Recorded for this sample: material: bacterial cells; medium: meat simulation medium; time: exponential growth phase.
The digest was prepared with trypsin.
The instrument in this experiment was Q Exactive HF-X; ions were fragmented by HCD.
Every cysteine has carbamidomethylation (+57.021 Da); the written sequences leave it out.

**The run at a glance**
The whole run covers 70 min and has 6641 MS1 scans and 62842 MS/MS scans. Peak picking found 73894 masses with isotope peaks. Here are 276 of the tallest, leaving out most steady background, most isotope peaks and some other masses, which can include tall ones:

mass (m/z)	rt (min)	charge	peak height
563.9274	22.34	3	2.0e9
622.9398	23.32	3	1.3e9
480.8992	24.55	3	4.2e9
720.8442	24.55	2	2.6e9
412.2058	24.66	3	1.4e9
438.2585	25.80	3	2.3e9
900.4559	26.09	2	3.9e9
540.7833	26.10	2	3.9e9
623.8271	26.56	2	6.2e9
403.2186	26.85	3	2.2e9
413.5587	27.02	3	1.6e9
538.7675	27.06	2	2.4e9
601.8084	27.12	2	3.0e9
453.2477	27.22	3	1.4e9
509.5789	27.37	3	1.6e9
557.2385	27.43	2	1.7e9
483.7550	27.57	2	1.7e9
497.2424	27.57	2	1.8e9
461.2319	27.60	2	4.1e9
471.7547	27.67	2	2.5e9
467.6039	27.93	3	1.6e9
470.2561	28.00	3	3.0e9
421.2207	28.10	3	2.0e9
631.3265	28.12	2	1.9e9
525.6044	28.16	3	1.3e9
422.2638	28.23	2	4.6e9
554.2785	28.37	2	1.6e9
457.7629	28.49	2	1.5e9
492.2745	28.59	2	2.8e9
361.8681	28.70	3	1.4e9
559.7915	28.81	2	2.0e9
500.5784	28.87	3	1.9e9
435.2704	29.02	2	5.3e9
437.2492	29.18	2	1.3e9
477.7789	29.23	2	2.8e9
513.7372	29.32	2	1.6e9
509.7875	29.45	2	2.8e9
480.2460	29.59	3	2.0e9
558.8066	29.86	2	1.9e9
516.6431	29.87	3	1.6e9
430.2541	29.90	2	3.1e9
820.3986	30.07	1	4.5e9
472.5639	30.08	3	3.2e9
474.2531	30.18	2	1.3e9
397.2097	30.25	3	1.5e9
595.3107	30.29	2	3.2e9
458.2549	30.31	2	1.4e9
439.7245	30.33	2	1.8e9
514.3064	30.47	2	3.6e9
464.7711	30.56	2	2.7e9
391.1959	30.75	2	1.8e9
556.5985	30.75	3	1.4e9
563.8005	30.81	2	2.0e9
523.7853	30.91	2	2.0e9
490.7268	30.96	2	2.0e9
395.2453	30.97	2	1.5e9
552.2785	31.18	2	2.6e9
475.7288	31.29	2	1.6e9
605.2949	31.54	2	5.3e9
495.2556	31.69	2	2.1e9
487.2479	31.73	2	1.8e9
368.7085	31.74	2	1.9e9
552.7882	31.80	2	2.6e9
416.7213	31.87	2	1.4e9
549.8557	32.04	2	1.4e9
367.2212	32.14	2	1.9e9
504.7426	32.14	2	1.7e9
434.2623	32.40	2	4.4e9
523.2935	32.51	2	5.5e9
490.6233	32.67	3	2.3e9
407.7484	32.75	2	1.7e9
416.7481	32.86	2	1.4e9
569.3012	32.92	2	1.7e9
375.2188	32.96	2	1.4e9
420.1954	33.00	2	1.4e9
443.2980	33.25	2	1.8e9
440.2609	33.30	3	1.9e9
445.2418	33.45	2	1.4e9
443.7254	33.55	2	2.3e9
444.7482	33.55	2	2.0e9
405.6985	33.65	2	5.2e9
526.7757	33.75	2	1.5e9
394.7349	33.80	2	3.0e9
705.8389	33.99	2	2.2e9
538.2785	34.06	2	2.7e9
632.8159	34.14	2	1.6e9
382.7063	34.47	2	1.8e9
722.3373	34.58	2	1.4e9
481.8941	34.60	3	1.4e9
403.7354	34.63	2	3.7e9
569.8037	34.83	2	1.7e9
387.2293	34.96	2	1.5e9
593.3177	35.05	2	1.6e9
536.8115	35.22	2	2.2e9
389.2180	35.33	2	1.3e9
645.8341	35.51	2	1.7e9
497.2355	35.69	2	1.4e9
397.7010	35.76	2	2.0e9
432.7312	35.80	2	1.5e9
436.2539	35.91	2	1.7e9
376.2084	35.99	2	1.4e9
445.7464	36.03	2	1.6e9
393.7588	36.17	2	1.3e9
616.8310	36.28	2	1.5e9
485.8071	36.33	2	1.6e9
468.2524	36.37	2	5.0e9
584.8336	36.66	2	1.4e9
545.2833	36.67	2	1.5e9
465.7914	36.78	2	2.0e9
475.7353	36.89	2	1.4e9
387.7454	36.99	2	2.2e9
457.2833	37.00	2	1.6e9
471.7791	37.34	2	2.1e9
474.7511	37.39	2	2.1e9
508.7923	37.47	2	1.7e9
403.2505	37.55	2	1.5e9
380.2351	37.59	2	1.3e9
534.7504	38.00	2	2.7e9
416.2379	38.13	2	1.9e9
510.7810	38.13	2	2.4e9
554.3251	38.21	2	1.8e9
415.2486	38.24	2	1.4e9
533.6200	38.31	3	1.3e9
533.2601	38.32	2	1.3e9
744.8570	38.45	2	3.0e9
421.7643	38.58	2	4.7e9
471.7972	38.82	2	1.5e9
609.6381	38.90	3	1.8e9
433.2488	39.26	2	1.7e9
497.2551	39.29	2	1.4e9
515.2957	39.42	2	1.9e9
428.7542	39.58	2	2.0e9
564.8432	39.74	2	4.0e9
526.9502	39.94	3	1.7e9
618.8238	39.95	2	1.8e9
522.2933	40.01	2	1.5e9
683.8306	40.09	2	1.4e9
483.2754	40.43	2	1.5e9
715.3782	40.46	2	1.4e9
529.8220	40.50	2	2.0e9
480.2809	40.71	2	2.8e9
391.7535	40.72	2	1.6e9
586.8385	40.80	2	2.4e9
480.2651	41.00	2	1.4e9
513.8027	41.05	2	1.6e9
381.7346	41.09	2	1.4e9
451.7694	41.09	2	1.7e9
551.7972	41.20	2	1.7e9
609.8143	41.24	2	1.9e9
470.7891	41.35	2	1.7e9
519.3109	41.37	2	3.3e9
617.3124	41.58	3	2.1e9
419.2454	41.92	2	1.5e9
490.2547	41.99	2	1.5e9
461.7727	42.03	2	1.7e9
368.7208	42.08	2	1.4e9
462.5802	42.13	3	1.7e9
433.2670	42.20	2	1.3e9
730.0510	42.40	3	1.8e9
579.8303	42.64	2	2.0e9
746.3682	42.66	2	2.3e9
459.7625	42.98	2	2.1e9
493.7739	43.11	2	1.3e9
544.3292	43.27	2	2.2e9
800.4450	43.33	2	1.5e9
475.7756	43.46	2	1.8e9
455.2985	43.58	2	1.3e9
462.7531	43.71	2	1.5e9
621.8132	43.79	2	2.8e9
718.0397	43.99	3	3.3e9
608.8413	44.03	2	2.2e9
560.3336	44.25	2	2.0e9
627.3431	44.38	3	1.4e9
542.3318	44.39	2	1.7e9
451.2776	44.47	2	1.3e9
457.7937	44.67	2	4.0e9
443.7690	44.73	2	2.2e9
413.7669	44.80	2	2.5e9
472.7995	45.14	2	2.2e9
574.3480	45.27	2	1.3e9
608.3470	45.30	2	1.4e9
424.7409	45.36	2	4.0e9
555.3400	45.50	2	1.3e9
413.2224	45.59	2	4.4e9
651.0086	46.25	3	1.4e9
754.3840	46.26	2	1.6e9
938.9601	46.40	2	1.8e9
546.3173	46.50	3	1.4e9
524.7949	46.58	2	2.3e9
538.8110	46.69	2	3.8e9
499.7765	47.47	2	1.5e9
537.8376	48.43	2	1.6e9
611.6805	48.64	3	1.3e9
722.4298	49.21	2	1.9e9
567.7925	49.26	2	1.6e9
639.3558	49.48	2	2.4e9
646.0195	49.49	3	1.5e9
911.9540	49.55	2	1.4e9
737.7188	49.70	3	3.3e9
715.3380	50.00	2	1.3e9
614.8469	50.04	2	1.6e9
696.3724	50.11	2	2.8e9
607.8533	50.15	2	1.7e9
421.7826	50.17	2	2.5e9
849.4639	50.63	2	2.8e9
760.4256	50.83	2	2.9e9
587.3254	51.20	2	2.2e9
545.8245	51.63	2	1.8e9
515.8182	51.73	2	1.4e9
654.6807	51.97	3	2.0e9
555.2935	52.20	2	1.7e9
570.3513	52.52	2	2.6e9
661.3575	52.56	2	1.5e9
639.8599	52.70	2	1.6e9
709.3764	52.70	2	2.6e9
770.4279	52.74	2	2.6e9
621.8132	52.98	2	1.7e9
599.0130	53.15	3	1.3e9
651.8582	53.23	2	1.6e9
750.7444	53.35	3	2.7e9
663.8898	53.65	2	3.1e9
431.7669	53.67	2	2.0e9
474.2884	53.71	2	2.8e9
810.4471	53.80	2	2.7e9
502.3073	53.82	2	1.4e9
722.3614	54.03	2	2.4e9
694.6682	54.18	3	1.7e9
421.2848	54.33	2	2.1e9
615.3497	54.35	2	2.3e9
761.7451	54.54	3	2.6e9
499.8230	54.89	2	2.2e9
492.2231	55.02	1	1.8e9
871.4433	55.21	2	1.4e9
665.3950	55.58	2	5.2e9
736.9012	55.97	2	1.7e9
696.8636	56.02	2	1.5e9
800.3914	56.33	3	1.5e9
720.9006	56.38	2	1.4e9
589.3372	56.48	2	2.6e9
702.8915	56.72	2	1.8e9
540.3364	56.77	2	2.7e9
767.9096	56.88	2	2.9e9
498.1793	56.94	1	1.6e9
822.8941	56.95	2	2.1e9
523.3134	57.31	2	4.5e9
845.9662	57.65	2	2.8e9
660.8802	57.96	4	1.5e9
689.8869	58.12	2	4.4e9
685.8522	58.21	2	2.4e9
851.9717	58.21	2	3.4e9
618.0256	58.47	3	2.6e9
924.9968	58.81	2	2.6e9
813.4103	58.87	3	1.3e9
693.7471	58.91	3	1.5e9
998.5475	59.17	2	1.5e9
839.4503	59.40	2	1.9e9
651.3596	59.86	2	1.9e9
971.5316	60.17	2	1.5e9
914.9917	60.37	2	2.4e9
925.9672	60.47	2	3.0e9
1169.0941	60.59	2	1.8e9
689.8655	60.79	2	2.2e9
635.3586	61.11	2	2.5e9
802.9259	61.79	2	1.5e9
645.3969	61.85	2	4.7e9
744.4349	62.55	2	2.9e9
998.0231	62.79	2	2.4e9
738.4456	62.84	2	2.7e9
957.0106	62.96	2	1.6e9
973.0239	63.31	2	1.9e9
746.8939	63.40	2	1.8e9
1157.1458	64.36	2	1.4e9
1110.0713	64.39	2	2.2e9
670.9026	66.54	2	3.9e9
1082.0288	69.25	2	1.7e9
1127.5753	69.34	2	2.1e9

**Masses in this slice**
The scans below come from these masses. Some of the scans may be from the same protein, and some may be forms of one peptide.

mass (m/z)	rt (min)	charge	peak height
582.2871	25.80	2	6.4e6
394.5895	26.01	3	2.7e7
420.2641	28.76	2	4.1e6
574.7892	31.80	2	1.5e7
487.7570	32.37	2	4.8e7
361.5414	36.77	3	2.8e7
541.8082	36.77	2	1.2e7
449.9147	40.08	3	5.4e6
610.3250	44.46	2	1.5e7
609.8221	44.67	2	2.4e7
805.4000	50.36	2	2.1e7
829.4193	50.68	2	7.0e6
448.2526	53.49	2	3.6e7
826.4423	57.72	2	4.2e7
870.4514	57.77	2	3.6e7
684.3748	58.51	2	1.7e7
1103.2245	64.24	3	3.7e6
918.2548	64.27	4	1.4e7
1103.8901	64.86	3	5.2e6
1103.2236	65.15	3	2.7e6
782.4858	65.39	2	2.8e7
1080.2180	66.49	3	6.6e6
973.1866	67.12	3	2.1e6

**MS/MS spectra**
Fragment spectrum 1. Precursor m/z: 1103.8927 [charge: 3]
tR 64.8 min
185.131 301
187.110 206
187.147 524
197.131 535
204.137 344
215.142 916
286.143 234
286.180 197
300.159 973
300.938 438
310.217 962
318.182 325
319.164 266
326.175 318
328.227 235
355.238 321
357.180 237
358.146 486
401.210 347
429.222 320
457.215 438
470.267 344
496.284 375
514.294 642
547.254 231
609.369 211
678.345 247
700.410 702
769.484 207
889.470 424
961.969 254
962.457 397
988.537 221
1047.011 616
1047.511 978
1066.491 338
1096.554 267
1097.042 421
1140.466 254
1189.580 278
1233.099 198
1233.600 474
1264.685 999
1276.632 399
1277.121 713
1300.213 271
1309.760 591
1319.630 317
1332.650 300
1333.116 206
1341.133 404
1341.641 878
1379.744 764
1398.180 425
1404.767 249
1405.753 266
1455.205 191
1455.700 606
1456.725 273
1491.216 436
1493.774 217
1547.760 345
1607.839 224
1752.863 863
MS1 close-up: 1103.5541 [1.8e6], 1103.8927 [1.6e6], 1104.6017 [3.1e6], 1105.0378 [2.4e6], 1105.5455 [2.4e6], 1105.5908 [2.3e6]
Top candidate: ITLADIESSWVGLRPLISTN[+0.9840]GGSDYNGGDNGK with an M+2 precursor [0.85]
Explained peaks: 1047.511 (y21 2+ M+1) | 300.159 (internal LAD) | 310.217 (b3-H2O) | 215.142 (b2) | 1341.641 (y26 2+ M+1) | 514.294 (b5) | 1047.011 (y21 2+) | 1455.700 (y28 2+ M+1) | 197.131 (b2-H2O) | 187.147 (a2) | 1233.600 (y24 2+ M+1) | 1341.133 (y26 2+) | 1276.632 (y25 2+) | 496.284 (b5-H2O) | 401.210 (internal TLAD) | 204.137 (y2) | 318.182 (y3) | 1332.650 (y26-NH3 2+) | 1189.580 (y23 2+) | 1096.554 (y22 2+) | 961.969 (y19 2+) | 1140.466 (y12) | 328.227 (b3) | 547.254 (y6) | 609.369 (b6-H2O) | 187.110 (y2-NH3) | 1233.099 (y24 2+) | 286.180 (internal TLA) | 1455.205 (y28 2+)

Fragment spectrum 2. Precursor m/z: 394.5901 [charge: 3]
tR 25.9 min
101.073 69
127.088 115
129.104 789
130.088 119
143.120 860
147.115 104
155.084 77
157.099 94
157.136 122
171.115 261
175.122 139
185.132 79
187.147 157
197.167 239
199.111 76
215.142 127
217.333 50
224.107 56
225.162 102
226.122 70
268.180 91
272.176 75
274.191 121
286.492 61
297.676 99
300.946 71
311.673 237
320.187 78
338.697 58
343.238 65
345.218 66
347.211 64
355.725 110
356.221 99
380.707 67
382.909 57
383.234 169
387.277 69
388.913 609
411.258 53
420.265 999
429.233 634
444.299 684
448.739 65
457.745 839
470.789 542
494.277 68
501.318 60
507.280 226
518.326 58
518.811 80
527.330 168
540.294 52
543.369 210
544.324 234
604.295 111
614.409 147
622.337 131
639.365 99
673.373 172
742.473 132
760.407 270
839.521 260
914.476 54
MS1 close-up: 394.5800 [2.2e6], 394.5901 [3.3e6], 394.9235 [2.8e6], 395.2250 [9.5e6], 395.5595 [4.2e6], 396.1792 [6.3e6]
Top candidate: KITPQIRPTK [0.99]
Explained peaks: 420.265 (y7 2+) | 129.104 (y1-H2O) | 388.913 (precursor-NH3 3+) | 470.789 (y8 2+) | 839.521 (y7) | 527.330 (y9 2+) | 614.409 (y5) | 742.473 (y6) | 130.088 (y1-NH3) | 147.115 (y1) | 225.162 (b2-NH3) | 101.073 (imm. Q) | 345.218 (y3) | 343.238 (b3) | 501.318 (y4) | 518.326 (b9 2+) | 411.258 (y7-H2O 2+)
Probably mixed in: GIVGPSEGSKPR [z=3] - 171.115 (b2) | 175.122 (y1) | 272.176 (y2) | 544.324 (y5) | 673.373 (y6) | 760.407 (y7) | 914.476 (y9)

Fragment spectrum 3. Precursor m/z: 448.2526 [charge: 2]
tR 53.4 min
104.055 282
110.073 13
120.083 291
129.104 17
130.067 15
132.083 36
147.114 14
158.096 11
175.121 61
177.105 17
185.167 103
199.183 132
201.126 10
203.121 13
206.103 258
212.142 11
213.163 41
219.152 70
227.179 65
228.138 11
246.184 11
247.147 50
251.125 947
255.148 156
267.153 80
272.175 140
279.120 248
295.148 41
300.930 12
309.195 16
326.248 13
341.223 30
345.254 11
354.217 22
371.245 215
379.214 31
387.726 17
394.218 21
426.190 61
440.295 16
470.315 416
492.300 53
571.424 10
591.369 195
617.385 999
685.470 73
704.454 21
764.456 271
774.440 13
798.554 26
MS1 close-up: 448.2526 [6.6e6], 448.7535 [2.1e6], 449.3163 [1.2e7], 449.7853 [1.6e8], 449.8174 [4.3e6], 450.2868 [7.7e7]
Top candidate: MFFVVPR [0.99]
Explained peaks: 617.385 (y5) | 251.125 (a2) | 470.315 (y4) | 120.083 (imm. F) | 104.055 (imm. M) | 764.456 (y6) | 279.120 (b2) | 371.245 (y3) | 255.148 (y2-NH3) | 272.175 (y2) | 267.153 (internal FF-CO) | 219.152 (internal FV-CO) | 175.121 (y1) | 426.190 (b3) | 247.147 (internal FV) | 295.148 (internal FF) | 354.217 (y3-NH3) | 394.218 (internal FFV) | 309.195 (y5 2+) | 158.096 (y1-NH3)

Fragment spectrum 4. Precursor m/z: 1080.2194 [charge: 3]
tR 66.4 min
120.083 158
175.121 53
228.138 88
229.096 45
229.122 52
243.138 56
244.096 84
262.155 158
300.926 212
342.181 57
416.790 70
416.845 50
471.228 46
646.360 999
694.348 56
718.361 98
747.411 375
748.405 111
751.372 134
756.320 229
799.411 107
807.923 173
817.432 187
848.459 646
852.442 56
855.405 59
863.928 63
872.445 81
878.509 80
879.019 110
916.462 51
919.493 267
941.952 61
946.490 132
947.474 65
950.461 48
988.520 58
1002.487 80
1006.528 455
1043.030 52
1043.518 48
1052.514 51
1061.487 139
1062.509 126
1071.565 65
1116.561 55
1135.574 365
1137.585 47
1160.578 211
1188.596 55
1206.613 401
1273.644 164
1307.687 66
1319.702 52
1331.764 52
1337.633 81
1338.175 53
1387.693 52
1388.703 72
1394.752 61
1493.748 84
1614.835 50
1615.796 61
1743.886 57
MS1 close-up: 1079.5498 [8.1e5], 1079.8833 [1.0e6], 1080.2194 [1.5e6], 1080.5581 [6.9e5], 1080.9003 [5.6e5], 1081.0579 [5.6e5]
Top candidate: EVDRFAVEDVLNNLESSLAESATTPSTVSR with an M+2 precursor [0.99]
Explained peaks: 646.360 (y6) | 848.459 (y8) | 1006.528 (y10) | 1206.613 (y12) | 747.411 (y7) | 1135.574 (y11) | 919.493 (y9) | 1160.578 (b10) | 817.432 (b7) | 807.923 (b14 2+) | 1273.644 (b11) | 262.155 (y2) | 120.083 (imm. F) | 1061.487 (b9) | 751.372 (b13 2+) | 946.490 (b8) | 799.411 (b7-H2O) | 718.361 (b6) | 228.138 (internal LN) | 1493.748 (y15) | 872.445 (b15 2+) | 1388.703 (y14-H2O) | 863.928 (b15-NH3 2+) | 988.520 (y10-H2O) | 342.181 (internal LNN) | 1743.886 (b15) | 243.138 (internal LE) | 694.348 (b12 2+) | 1188.596 (y12-H2O) | 175.121 (y1) | 1043.030 (b19-NH3 2+) | 1319.702 (y13) | 1387.693 (b12) | 229.122 (b2) | 916.462 (y18-H2O 2+) | 1614.835 (b14) | 950.461 (b17-H2O 2+) | 1137.585 (y22-NH3 2+) | 471.228 (internal NNLE) | 229.096 (internal NN)

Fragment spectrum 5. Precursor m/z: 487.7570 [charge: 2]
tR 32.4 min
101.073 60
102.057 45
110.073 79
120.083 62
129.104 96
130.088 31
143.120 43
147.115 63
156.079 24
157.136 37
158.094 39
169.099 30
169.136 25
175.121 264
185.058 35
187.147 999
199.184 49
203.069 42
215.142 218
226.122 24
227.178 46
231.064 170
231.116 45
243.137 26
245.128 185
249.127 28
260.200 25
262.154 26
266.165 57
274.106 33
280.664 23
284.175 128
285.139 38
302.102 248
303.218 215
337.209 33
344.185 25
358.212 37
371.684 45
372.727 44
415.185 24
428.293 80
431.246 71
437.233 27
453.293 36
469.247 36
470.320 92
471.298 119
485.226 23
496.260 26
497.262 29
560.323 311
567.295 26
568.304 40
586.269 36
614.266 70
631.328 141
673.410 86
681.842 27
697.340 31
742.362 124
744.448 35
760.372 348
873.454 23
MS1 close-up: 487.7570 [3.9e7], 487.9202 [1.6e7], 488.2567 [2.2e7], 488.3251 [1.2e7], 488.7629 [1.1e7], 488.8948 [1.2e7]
Top candidate: TLEAEFHK [0.99]
Explained peaks: 187.147 (a2) | 760.372 (y6) | 215.142 (b2) | 631.328 (y5) | 284.175 (y2) | 742.362 (y6-H2O) | 129.104 (y1-H2O) | 110.073 (imm. H) | 431.246 (y3) | 147.115 (y1) | 120.083 (imm. F) | 266.165 (y2-H2O) | 102.057 (imm. E) | 371.684 (y6-H2O 2+) | 285.139 (internal FH) | 130.088 (y1-NH3) | 437.233 (y7 2+) | 243.137 (internal LE) | 344.185 (b3) | 873.454 (y7)

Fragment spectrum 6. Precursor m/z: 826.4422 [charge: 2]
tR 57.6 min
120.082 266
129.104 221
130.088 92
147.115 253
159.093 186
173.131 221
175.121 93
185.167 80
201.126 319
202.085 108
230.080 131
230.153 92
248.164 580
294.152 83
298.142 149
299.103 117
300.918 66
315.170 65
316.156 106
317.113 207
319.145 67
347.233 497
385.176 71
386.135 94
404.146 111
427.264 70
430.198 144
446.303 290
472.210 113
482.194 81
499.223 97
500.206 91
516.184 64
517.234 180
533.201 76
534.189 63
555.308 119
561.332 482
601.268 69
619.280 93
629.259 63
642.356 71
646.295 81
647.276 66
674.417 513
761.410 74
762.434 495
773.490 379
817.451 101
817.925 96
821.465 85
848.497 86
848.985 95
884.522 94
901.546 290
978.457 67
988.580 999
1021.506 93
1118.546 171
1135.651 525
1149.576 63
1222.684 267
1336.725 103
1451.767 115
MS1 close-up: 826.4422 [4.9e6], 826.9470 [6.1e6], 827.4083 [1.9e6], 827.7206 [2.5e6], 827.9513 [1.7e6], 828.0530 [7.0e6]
Top candidate: LSDNSFSQVIDVVTK [0.99]
Explained peaks: 988.580 (y9) | 248.164 (y2) | 1135.651 (y10) | 674.417 (y6) | 347.233 (y3) | 561.332 (y5) | 773.490 (y7) | 201.126 (b2) | 901.546 (y8) | 446.303 (y4) | 1222.684 (y11) | 120.082 (imm. F) | 147.115 (y1) | 129.104 (y1-H2O) | 173.131 (a2) | 317.113 (internal SDN) | 517.234 (b5) | 298.142 (b3-H2O) | 430.198 (b4) | 230.080 (internal DN) | 299.103 (internal SDN-H2O) | 1451.767 (y13) | 404.146 (internal SDNS) | 202.085 (internal NS) | 316.156 (b3) | 1336.725 (y12) | 499.223 (b5-H2O) | 817.925 (precursor-NH3 2+) | 884.522 (y8-NH3) | 130.088 (y1-NH3) | 230.153 (y2-H2O) | 500.206 (b5-NH3) | 646.295 (b6-H2O) | 978.457 (b9) | 647.276 (b6-NH3) | 315.170 (internal SQV)

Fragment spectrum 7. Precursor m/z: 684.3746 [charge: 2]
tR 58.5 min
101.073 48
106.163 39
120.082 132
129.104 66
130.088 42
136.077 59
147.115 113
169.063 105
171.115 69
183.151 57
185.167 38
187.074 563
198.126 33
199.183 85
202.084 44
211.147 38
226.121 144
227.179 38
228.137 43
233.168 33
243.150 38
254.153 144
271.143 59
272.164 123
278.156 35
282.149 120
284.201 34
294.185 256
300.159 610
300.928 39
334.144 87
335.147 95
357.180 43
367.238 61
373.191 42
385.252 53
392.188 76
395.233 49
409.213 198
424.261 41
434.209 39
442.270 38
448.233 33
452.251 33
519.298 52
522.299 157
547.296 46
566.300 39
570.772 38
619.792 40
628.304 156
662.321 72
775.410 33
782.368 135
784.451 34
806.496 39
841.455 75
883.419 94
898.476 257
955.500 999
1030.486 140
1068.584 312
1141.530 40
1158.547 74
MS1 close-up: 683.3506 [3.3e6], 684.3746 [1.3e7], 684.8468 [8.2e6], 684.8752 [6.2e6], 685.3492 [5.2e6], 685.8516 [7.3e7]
Top candidate: EGLLGGGVYLDFK [0.99]
Explained peaks: 955.500 (y9) | 300.159 (b3) | 187.074 (b2) | 1068.584 (y10) | 898.476 (y8) | 294.185 (y2) | 409.213 (y3) | 522.299 (y4) | 120.082 (imm. F) | 272.164 (a3) | 282.149 (b3-H2O) | 147.115 (y1) | 169.063 (b2-H2O) | 199.183 (internal LL-CO) | 392.188 (y3-NH3) | 841.455 (y7) | 171.115 (internal GL) | 129.104 (y1-H2O) | 136.077 (imm. Y) | 271.143 (internal GGGV) | 395.233 (b4-H2O) | 228.137 (internal LGG) | 130.088 (y1-NH3) | 566.300 (b7-H2O) | 227.179 (internal LL) | 284.201 (internal GLL)
Probably mixed in: LPQFTPEMFMK [z=2] - 211.147 (b2) | 278.156 (y2) | 782.368 (y6) | 883.419 (y7) | 1030.486 (y8) | 1158.547 (y9)

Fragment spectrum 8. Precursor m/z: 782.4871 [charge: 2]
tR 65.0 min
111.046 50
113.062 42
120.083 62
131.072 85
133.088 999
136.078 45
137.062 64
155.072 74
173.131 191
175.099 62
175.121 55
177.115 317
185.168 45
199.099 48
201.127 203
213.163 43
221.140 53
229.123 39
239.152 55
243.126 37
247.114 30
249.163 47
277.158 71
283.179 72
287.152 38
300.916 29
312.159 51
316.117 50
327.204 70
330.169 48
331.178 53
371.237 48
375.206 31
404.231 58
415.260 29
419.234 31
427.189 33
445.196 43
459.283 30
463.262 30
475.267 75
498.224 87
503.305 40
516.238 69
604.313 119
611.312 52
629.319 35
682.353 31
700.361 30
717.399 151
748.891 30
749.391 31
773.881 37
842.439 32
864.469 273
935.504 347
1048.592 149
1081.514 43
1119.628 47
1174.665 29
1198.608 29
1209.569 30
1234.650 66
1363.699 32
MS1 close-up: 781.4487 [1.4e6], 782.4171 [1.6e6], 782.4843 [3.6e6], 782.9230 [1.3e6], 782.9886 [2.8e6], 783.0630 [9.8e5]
Top candidate: not identified

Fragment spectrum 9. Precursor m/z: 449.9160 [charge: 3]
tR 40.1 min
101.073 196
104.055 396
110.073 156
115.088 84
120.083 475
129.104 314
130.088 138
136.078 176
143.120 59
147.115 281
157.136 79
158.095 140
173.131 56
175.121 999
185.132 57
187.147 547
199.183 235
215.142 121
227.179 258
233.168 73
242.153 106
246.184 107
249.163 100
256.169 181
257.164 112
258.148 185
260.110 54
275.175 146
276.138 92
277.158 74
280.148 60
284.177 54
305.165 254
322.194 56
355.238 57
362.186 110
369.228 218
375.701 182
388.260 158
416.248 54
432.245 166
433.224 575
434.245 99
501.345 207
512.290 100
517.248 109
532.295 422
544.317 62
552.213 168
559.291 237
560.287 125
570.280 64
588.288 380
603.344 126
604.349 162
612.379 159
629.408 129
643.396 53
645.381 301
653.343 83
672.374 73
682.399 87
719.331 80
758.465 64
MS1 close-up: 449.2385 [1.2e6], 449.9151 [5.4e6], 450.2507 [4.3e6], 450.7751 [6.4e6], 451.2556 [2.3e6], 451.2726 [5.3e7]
Top candidate: KMAEGAMQLIQK [0.99]
Explained peaks: 104.055 (imm. M) | 588.288 (b6) | 129.104 (y1-H2O) | 147.115 (y1) | 501.345 (y4) | 101.073 (imm. Q) | 258.148 (y2-NH3) | 612.379 (y5-NH3) | 388.260 (y3) | 275.175 (y2) | 130.088 (y1-NH3) | 629.408 (y5) | 257.164 (y2-H2O) | 517.248 (b5) | 719.331 (b7) | 570.280 (b6-H2O) | 355.238 (internal QLI) | 416.248 (y7 2+) | 260.110 (internal GAM)

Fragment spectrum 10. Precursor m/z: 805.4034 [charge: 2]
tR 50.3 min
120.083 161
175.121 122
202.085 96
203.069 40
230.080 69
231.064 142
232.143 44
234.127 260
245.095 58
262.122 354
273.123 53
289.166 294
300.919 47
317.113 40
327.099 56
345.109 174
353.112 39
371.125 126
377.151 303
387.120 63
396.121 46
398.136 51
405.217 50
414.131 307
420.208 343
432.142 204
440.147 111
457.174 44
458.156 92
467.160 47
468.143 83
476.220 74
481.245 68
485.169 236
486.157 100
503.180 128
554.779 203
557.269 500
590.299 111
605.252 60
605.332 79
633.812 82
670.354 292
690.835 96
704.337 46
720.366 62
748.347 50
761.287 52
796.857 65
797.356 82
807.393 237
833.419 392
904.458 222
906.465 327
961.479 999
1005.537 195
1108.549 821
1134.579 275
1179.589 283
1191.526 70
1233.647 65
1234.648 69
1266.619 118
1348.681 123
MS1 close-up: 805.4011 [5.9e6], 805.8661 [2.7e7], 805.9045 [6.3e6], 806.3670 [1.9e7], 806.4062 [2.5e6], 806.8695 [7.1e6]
Top candidate: NFDVEVVSDTVTER [0.99]
Explained peaks: 262.122 (b2) | 906.465 (y8) | 377.151 (b3) | 1134.579 (y10) | 234.127 (a2) | 807.393 (y7) | 1005.537 (y9) | 120.083 (imm. F) | 1348.681 (y12) | 175.121 (y1) | 605.332 (y5) | 476.220 (b4) | 1234.648 (y11 M+1) | 1233.647 (y11) | 720.366 (y6) | 245.095 (b2-NH3) | 405.217 (y3) | 704.337 (b6)
Probably mixed in: DDNSAFGAYLHMGGR [z=2] - 231.064 (b2) | 232.143 (y2) | 289.166 (y3) | 345.109 (b3) | 420.208 (y4) | 432.142 (b4) | 503.180 (b5) | 557.269 (y5) | 670.354 (y6) | 833.419 (y7) | 904.458 (y8) | 961.479 (y9) | 1108.549 (y10) | 1179.589 (y11) | 1191.526 (b11) | 1266.619 (y12)

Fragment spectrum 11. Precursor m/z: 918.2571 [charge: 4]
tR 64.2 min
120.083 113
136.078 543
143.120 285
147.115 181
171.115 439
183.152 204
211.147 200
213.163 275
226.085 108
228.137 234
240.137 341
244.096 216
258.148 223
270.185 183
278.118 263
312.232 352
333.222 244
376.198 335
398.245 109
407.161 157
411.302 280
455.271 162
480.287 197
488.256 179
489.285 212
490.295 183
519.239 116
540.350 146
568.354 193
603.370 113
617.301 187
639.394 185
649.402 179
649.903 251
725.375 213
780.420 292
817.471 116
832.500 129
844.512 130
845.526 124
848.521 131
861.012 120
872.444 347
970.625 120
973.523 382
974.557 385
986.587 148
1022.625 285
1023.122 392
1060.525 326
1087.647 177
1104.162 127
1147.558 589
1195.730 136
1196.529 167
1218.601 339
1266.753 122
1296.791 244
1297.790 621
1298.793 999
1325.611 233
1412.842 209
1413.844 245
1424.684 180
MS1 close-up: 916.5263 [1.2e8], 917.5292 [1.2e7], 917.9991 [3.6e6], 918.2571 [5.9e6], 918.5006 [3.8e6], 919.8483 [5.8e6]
Top candidate: AVVQGIAPHIPKPAPMLLPIYNEASSTFNMFSVK with an M+2 precursor [0.85]
Explained peaks: 1147.558 (y10) | 136.078 (imm. Y) | 171.115 (b2) | 1023.122 (b20 2+ M+1) | 872.444 (y7) | 1218.601 (y11) | 1060.525 (y9) | 143.120 (a2) | 1022.625 (b20 2+) | 725.375 (y6) | 480.287 (y4) | 568.354 (b6) | 617.301 (internal PIYNE) | 639.394 (b7) | 270.185 (b3) | 147.115 (y1) | 488.256 (internal PIYN) | 455.271 (b5) | 407.161 (internal YNE) | 986.587 (b10) | 1104.162 (b21 2+) | 861.012 (b17 2+) | 817.471 (b23 3+) | 120.083 (imm. F) | 398.245 (b4)

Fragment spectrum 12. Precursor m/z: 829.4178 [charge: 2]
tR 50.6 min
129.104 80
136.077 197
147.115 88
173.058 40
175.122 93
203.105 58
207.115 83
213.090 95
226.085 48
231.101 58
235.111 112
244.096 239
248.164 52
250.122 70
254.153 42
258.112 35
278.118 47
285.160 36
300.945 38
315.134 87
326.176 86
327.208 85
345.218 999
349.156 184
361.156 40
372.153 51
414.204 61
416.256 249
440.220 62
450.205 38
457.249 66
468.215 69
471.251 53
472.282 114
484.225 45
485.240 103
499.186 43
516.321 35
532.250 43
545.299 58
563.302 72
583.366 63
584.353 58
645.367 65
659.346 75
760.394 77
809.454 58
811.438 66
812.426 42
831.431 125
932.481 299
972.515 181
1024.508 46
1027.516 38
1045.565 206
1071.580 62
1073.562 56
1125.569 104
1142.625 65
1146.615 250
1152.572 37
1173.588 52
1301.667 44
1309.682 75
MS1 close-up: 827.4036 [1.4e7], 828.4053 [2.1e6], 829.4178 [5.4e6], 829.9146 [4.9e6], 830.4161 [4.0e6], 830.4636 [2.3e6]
Top candidate: YANYTLTADEVLER [0.99]
Explained peaks: 932.481 (y8) | 1146.615 (y10) | 1045.565 (y9) | 136.077 (imm. Y) | 349.156 (b3) | 831.431 (y7) | 235.111 (b2) | 175.122 (y1) | 207.115 (a2) | 760.394 (y6) | 1309.682 (y11) | 645.367 (y5) | 471.251 (internal EVLE) | 450.205 (internal ANYT) | 516.321 (y4)
Probably mixed in: DGAIDLTDGNLTPEVK [z=2] - 147.115 (y1) | 173.058 (b2) | 244.096 (b3) | 472.282 (y4) | 972.515 (y9) | 1073.562 (y10) | 1301.667 (y12)

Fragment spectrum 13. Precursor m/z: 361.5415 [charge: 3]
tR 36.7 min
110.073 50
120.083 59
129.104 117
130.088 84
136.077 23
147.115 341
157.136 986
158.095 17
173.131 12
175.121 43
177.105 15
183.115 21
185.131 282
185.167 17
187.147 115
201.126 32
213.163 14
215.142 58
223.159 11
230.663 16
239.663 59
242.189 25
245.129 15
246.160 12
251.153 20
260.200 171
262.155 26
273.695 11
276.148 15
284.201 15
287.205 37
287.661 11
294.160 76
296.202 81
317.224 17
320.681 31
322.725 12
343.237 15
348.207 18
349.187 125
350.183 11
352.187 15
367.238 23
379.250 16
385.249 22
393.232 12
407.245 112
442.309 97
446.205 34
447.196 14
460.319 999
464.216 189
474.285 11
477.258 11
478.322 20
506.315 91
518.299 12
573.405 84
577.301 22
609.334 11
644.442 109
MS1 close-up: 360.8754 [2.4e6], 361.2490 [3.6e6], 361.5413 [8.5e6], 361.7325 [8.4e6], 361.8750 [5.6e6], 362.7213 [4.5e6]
Top candidate: GVHLVIDSSR [0.99]
Explained peaks: 464.216 (y4) | 349.187 (y3) | 129.104 (a2) | 407.245 (b4) | 506.315 (b5) | 294.160 (b3) | 110.073 (imm. H) | 175.121 (y1) | 446.205 (y4-H2O) | 262.155 (y2) | 577.301 (y5) | 478.322 (a5) | 158.095 (y1-NH3) | 379.250 (a4) | 245.129 (y2-NH3) | 276.148 (b3-H2O)

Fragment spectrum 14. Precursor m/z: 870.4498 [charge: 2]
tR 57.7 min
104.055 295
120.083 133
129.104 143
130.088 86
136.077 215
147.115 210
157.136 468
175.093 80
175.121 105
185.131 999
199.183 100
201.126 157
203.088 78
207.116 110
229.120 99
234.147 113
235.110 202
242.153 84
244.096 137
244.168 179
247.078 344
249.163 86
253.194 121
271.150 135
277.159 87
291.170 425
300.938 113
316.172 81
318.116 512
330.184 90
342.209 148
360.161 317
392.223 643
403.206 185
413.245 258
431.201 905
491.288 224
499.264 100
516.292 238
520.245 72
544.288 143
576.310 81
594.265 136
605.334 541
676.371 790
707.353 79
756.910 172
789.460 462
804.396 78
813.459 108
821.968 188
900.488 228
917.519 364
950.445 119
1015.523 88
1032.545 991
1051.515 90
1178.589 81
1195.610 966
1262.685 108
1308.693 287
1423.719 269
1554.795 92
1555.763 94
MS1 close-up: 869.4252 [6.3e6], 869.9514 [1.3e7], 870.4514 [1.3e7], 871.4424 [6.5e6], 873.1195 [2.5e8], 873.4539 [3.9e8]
Top candidate: IAMDLYDQLANVTGSK with an M+1 precursor [0.99]
Explained peaks: 185.131 (b2) | 1032.545 (y10) | 1195.610 (y11) | 431.201 (b4) | 676.371 (y7) | 392.223 (y4) | 605.334 (y6) | 318.116 (internal AMD) | 157.136 (a2) | 789.460 (y8) | 291.170 (y3) | 917.519 (y9) | 247.078 (internal MD) | 360.161 (internal MDL) | 104.055 (imm. M) | 1308.693 (y12) | 1423.719 (y13) | 516.292 (a5) | 900.488 (y9-NH3) | 491.288 (y5) | 136.077 (imm. Y) | 147.115 (y1) | 403.206 (a4) | 201.126 (internal VT) | 129.104 (y1-H2O) | 544.288 (b5) | 244.096 (internal DQ) | 950.445 (b8) | 234.147 (y2) | 229.120 (internal DL) | 1015.523 (y10-NH3) | 277.159 (internal LY) | 130.088 (y1-NH3) | 249.163 (internal LY-CO) | 242.153 (internal QL) | 1178.589 (y11-NH3) | 316.172 (b3) | 175.093 (internal AM-CO) | 707.353 (b6) | 203.088 (internal AM) | 804.396 (y15-H2O 2+) | 520.245 (internal LYDQ)

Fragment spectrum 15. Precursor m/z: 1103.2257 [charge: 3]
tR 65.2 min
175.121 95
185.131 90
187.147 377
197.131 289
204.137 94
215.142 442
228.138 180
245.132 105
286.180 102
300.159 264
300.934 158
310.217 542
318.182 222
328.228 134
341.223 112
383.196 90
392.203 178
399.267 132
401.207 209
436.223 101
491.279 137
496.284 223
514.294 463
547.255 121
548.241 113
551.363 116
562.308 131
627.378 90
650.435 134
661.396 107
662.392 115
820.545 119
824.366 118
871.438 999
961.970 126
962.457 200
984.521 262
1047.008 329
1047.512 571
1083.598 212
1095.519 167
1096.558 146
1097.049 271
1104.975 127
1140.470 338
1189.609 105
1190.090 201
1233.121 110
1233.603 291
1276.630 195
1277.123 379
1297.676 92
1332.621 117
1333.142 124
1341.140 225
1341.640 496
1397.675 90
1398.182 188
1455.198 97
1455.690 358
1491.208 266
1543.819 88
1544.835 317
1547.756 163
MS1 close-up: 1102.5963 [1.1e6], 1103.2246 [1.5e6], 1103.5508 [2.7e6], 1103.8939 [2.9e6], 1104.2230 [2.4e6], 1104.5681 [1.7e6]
Top candidate: ITLADIESSWVGLRPLISTN[+0.9840]GGSDYNGGDNGK [0.80]
Explained peaks: 1047.512 (y21 2+ M+1) | 310.217 (b3-H2O) | 1341.640 (y26 2+ M+1) | 514.294 (b5) | 215.142 (b2) | 1277.123 (y25 2+ M+1) | 187.147 (a2) | 1140.470 (y12) | 1047.008 (y21 2+) | 197.131 (b2-H2O) | 300.159 (internal LAD) | 1341.140 (y26 2+) | 496.284 (b5-H2O) | 318.182 (y3) | 401.207 (internal TLAD) | 1276.630 (y25 2+) | 1398.182 (y27 2+ M+1) | 1096.558 (y22 2+) | 328.228 (b3) | 399.267 (b4) | 547.255 (y6) | 824.366 (y8) | 1332.621 (y26-NH3 2+) | 286.180 (internal TLA) | 1455.198 (y28 2+) | 204.137 (y2) | 1397.675 (y27 2+) | 627.378 (b6)

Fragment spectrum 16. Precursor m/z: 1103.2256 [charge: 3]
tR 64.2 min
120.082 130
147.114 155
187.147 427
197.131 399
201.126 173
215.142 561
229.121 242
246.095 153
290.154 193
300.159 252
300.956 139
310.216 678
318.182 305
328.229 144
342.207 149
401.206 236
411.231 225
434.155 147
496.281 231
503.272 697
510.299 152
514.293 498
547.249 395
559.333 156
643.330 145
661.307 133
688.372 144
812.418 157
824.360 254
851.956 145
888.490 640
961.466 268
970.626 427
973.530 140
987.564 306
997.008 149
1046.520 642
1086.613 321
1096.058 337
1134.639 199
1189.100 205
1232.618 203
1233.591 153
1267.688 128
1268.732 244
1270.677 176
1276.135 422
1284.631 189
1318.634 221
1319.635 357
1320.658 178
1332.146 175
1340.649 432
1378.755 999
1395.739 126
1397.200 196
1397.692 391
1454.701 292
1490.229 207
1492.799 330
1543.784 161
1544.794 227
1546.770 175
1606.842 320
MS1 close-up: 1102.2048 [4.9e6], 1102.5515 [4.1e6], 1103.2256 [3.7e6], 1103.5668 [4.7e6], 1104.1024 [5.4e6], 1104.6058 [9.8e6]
Top candidate: ITLADIESSWVGLRPLISTNGGSDYNGGDNGK with an M+1 precursor [0.90]
Explained peaks: 310.216 (b3-H2O) | 1046.520 (y21 2+) | 215.142 (b2) | 514.293 (b5) | 1340.649 (y26 2+) | 187.147 (a2) | 1276.135 (y25 2+) | 197.131 (b2-H2O) | 547.249 (y6) | 1397.692 (y27 2+ M+1) | 1096.058 (y22 2+) | 318.182 (y3) | 1454.701 (y28 2+) | 961.466 (y19 2+) | 824.360 (y8) | 300.159 (internal LAD) | 229.121 (internal DI) | 401.206 (internal TLAD) | 496.281 (b5-H2O) | 1490.229 (y29 2+) | 1189.100 (y23 2+) | 1232.618 (y24 2+) | 1397.200 (y27 2+) | 1332.146 (y26-NH3 2+) | 1546.770 (y30 2+) | 201.126 (internal IS) | 147.114 (y1) | 328.229 (b3) | 661.307 (y7)

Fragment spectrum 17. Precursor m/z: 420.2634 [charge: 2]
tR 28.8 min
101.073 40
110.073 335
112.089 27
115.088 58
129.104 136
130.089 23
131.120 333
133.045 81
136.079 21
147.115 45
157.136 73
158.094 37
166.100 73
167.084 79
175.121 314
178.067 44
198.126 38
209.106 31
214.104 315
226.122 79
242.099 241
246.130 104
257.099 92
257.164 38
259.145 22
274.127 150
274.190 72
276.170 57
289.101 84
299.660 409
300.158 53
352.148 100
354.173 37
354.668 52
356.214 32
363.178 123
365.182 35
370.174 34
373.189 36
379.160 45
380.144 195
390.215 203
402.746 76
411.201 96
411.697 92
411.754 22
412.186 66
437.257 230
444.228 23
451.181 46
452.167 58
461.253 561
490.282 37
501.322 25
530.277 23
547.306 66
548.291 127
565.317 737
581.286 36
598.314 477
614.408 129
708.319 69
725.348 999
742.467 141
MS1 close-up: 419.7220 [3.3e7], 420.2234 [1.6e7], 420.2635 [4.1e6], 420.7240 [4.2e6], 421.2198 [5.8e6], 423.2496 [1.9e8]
Relative to scan 2, this peptide measures about 342.24 Da lighter. The peaks in common include that scan's y1, y4, y5 and y6.
Top candidate: PQIRPTK [0.65]
Explained peaks: 742.467 (y6) | 129.104 (y1-H2O) | 614.408 (y5) | 226.122 (b2) | 147.115 (y1) | 101.073 (imm. Q) | 198.126 (a2) | 112.089 (imm. R-NH3) | 501.322 (y4) | 130.089 (y1-NH3) | 411.754 (precursor-NH3 2+)

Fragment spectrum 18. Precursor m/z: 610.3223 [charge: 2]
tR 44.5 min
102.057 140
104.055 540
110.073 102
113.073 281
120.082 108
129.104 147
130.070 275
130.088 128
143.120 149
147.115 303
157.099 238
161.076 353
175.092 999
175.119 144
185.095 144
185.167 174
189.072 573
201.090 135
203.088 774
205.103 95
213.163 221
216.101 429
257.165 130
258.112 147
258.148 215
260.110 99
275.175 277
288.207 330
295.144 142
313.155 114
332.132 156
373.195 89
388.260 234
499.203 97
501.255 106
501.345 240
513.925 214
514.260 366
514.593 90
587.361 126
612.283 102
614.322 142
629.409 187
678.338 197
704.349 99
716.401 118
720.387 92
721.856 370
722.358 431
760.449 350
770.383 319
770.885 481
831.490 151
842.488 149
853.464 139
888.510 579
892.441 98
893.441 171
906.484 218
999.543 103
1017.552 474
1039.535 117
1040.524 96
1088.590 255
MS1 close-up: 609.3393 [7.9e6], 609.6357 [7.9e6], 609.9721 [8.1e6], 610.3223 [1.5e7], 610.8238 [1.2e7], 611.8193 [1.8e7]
Against scan 9, this peptide measures about 128.10 Da lighter. Shared peaks include scan 9's y1, y2, y3, y4 and y5.
Top candidate: MAEGAMQLIQK [0.99]
Explained peaks: 175.092 (a2) | 203.088 (b2) | 888.510 (y8) | 104.055 (imm. M) | 1017.552 (y9) | 760.449 (y6) | 147.115 (y1) | 275.175 (y2) | 1088.590 (y10) | 501.345 (y4) | 388.260 (y3) | 258.148 (y2-NH3) | 629.409 (y5) | 332.132 (b3) | 831.490 (y7) | 258.112 (internal AEG) | 129.104 (y1-H2O) | 102.057 (imm. E) | 257.165 (y2-H2O) | 130.088 (y1-NH3) | 999.543 (y9-H2O) | 260.110 (internal GAM) | 373.195 (internal MQL)
Probably mixed in: GMVPSGASTGEHEAVELR [z=3] - 189.072 (b2) | 288.207 (y2) | 587.361 (y5) | 716.401 (y6) | 853.464 (y7) | 1039.535 (y9)

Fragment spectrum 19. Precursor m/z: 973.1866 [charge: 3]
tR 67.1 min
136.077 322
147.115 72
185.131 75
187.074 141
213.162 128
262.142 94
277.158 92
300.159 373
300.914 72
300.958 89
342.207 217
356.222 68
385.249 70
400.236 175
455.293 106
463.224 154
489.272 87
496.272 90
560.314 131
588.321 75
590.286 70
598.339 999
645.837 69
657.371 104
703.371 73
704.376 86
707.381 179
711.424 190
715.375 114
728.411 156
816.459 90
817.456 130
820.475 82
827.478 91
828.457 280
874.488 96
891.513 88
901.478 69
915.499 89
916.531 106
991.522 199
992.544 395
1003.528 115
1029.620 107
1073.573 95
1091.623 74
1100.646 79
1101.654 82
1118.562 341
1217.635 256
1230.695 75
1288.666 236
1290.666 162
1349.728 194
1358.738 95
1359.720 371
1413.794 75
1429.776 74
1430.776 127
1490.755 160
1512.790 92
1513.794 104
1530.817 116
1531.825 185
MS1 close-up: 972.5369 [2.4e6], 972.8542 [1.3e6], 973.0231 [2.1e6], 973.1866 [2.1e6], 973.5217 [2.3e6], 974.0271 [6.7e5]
Top candidate: GLSKEEAIYLADLYGSNVTALFANIDK with an M+2 precursor [0.99]
Explained peaks: 992.544 (y9) | 300.159 (internal LAD) | 136.077 (imm. Y) | 828.457 (b8) | 991.522 (b9) | 1349.728 (y13) | 707.381 (y6) | 1290.666 (b12) | 463.224 (internal YLAD) | 560.314 (y5) | 715.375 (b7) | 1513.794 (y14 M+1) | 874.488 (y8-NH3) | 262.142 (y2) | 1512.790 (y14) | 496.272 (b9 2+) | 891.513 (y8) | 489.272 (y4) | 820.475 (y7) | 588.321 (b11 2+) | 1429.776 (y26 2+) | 1091.623 (y10) | 147.115 (y1) | 385.249 (internal VTAL) | 645.837 (b12 2+)

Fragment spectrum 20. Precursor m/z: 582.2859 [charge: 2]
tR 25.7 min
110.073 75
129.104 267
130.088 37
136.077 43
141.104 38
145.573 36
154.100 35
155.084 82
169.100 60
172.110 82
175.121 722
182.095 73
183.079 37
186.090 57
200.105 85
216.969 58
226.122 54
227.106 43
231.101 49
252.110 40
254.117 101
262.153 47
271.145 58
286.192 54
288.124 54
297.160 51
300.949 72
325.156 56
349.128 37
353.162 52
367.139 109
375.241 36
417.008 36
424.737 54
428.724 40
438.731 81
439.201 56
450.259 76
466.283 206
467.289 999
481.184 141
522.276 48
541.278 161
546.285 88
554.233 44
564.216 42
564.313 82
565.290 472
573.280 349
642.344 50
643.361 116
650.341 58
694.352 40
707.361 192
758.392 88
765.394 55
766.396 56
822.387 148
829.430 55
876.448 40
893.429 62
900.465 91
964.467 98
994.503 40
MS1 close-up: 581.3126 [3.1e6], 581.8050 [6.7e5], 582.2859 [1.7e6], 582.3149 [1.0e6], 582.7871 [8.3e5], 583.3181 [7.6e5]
Top candidate: QAAADGGAM[+15.9949]LSR [0.99]
Explained peaks: 175.121 (y1) | 573.280 (precursor-H2O 2+) | 707.361 (y7) | 822.387 (y8) | 643.361 (y7-CH4SO) | 254.117 (b3-NH3) | 964.467 (y10) | 900.465 (y10-CH4SO) | 758.392 (y8-CH4SO) | 200.105 (b2) | 172.110 (a2) | 182.095 (b2-H2O) | 893.429 (y9) | 271.145 (b3) | 650.341 (y6) | 186.090 (internal GGA) | 439.201 (b5-H2O) | 325.156 (b4-NH3) | 829.430 (y9-CH4SO) | 522.276 (y4) | 262.153 (y2) | 554.233 (b7-NH3) | 183.079 (b2-NH3) | 375.241 (y3)

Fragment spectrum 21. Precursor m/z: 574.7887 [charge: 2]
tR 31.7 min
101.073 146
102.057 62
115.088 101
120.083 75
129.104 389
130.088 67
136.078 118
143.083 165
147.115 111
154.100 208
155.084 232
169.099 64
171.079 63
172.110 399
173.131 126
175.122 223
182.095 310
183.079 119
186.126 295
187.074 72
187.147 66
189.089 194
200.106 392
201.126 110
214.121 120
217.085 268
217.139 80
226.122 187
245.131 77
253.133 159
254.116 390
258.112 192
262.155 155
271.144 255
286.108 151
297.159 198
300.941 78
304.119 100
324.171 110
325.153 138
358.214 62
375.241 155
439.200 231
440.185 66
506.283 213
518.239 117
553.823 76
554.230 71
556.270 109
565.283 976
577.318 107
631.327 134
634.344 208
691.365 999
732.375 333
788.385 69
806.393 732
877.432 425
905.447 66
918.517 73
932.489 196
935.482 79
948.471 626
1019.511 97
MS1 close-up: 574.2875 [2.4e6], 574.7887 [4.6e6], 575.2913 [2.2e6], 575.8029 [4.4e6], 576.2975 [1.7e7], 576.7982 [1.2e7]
Top candidate: QAAADGGAMLSR with an M+1 precursor [0.99]
Explained peaks: 691.365 (y7) | 565.283 (precursor-H2O 2+) | 806.393 (y8) | 948.471 (y10) | 877.432 (y9) | 172.110 (a2) | 200.106 (b2) | 254.116 (b3-NH3) | 182.095 (b2-H2O) | 271.144 (b3) | 439.200 (b5-H2O) | 175.122 (y1) | 506.283 (y4) | 634.344 (y6) | 258.112 (internal AAD) | 143.083 (internal AA) | 253.133 (b3-H2O) | 375.241 (y3) | 262.155 (y2) | 101.073 (a1) | 325.153 (b4-NH3) | 173.131 (internal LS-CO) | 214.121 (internal AAA) | 183.079 (b2-NH3) | 201.126 (internal LS) | 324.171 (b4-H2O) | 577.318 (y5) | 115.088 (internal AA-CO) | 1019.511 (y11) | 245.131 (y2-NH3) | 187.074 (internal AD) | 554.230 (b7-NH3) | 788.385 (y8-H2O) | 440.185 (b5-NH3) | 358.214 (y3-NH3)

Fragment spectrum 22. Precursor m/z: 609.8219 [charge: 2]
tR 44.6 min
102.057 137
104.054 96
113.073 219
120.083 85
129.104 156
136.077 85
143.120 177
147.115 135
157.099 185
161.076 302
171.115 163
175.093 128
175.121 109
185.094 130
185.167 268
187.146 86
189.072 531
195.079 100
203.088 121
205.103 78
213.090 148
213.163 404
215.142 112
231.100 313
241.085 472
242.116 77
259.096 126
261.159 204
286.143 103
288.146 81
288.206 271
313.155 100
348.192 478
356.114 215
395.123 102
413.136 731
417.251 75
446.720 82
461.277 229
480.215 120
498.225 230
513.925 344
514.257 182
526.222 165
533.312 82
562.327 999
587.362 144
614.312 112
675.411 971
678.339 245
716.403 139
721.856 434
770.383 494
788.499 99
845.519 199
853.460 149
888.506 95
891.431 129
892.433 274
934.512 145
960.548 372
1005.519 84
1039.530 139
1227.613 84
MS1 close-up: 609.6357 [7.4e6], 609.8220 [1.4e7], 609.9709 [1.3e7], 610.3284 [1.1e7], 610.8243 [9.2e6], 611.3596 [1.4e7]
Top candidate: EEDGLITLSGGK [0.99]
Explained peaks: 562.327 (y6) | 675.411 (y7) | 413.136 (b4-H2O) | 348.192 (y4) | 241.085 (b2-H2O) | 960.548 (y10) | 231.100 (a2) | 461.277 (y5) | 356.114 (b3-H2O) | 261.159 (y3) | 845.519 (y9) | 143.120 (internal GL-CO) | 526.222 (b5-H2O) | 171.115 (internal GL) | 129.104 (y1-H2O) | 102.057 (a1) | 147.115 (y1) | 259.096 (b2) | 215.142 (internal IT) | 286.143 (internal DGL) | 788.499 (y8) | 187.146 (internal IT-CO)
Probably mixed in: GMVPSGASTGEHEAVELR [z=3] - 175.121 (y1) | 189.072 (b2) | 288.206 (y2) | 417.251 (y3) | 587.362 (y5) | 716.403 (y6) | 853.460 (y7) | 1039.530 (y9) | 1227.613 (y11)

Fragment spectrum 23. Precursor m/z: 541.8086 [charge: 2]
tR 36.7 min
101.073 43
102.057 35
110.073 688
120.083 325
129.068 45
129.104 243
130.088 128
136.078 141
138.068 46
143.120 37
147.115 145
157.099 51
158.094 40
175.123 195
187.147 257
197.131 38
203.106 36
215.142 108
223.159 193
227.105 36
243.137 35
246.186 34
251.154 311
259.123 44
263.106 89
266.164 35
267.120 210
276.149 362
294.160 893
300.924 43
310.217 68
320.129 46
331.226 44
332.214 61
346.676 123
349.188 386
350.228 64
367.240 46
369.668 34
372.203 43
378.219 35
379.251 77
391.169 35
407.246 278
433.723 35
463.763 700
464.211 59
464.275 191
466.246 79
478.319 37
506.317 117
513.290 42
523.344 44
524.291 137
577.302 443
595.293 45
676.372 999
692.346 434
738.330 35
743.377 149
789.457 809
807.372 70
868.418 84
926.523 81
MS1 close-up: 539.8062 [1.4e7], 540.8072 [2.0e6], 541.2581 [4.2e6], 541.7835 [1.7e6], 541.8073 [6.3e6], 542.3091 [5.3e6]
Same neutral mass as scan 13, in a different charge state and at about the same time. Recurring here: scan 13's b3, b4, b5, y1, y3, y4 and y5.
Top candidate: GVHLVIDSSR [0.99]
Explained peaks: 676.372 (y6) | 294.160 (b3) | 789.457 (y7) | 463.763 (y8 2+) | 110.073 (imm. H) | 577.302 (y5) | 349.188 (y3) | 276.149 (b3-H2O) | 251.154 (internal HL) | 407.246 (b4) | 129.104 (a2) | 175.123 (y1) | 223.159 (internal HL-CO) | 506.317 (b5) | 926.523 (y8) | 379.251 (a4) | 464.211 (y4) | 157.099 (b2) | 158.094 (y1-NH3) | 478.319 (a5) | 266.164 (a3)

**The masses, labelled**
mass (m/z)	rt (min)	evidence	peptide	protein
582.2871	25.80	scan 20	QAAADGGAM[+15.9949]LSR	glpO
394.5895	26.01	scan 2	KITPQIRPTK	glpO
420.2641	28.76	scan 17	PQIRPTK (uncertain)	glpO, if the peptide is right
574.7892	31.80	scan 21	QAAADGGAMLSR with an M+1 precursor	glpO
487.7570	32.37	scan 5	TLEAEFHK	glpO
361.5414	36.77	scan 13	GVHLVIDSSR	glpO
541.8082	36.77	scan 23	GVHLVIDSSR	glpO
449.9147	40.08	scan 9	KMAEGAMQLIQK	glpO
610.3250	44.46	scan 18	MAEGAMQLIQK	glpO
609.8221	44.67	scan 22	EEDGLITLSGGK	glpO
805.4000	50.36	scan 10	NFDVEVVSDTVTER	glpO
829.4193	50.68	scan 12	YANYTLTADEVLER	glpO
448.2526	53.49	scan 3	MFFVVPR	glpO
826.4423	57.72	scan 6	LSDNSFSQVIDVVTK	glpO
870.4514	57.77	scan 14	IAMDLYDQLANVTGSK with an M+1 precursor	glpO
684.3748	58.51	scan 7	EGLLGGGVYLDFK	glpO
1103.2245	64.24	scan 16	ITLADIESSWVGLRPLISTNGGSDYNGGDNGK with an M+1 precursor	glpO
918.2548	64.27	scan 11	AVVQGIAPHIPKPAPMLLPIYNEASSTFNMFSVK with an M+2 precursor	glpO
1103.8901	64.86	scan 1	ITLADIESSWVGLRPLISTN[+0.9840]GGSDYNGGDNGK with an M+2 precursor	glpO
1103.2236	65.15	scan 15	ITLADIESSWVGLRPLISTN[+0.9840]GGSDYNGGDNGK (uncertain)	glpO, if the peptide is right
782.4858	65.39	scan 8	not assigned	-
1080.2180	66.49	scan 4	EVDRFAVEDVLNNLESSLAESATTPSTVSR with an M+2 precursor	glpO
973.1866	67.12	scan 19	GLSKEEAIYLADLYGSNVTALFANIDK with an M+2 precursor	glpO

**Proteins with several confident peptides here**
- Scans 1, 2, 3, 4, 5, 6, 7, 9, 10, 11, 12, 13, 14, 16, 18, 19, 20, 21, 22 and 23: 17 peptides of Alpha-glycerophosphate oxidase (glpO, A0AAW9K5G9). These scans cover residues 74-151, 158-170, 183-194, 248-267, 285-291, 334-380, 385-414, 421-432, 438-457 and 494-520 of its 609 residues. Scans 15 and 17 may belong here too.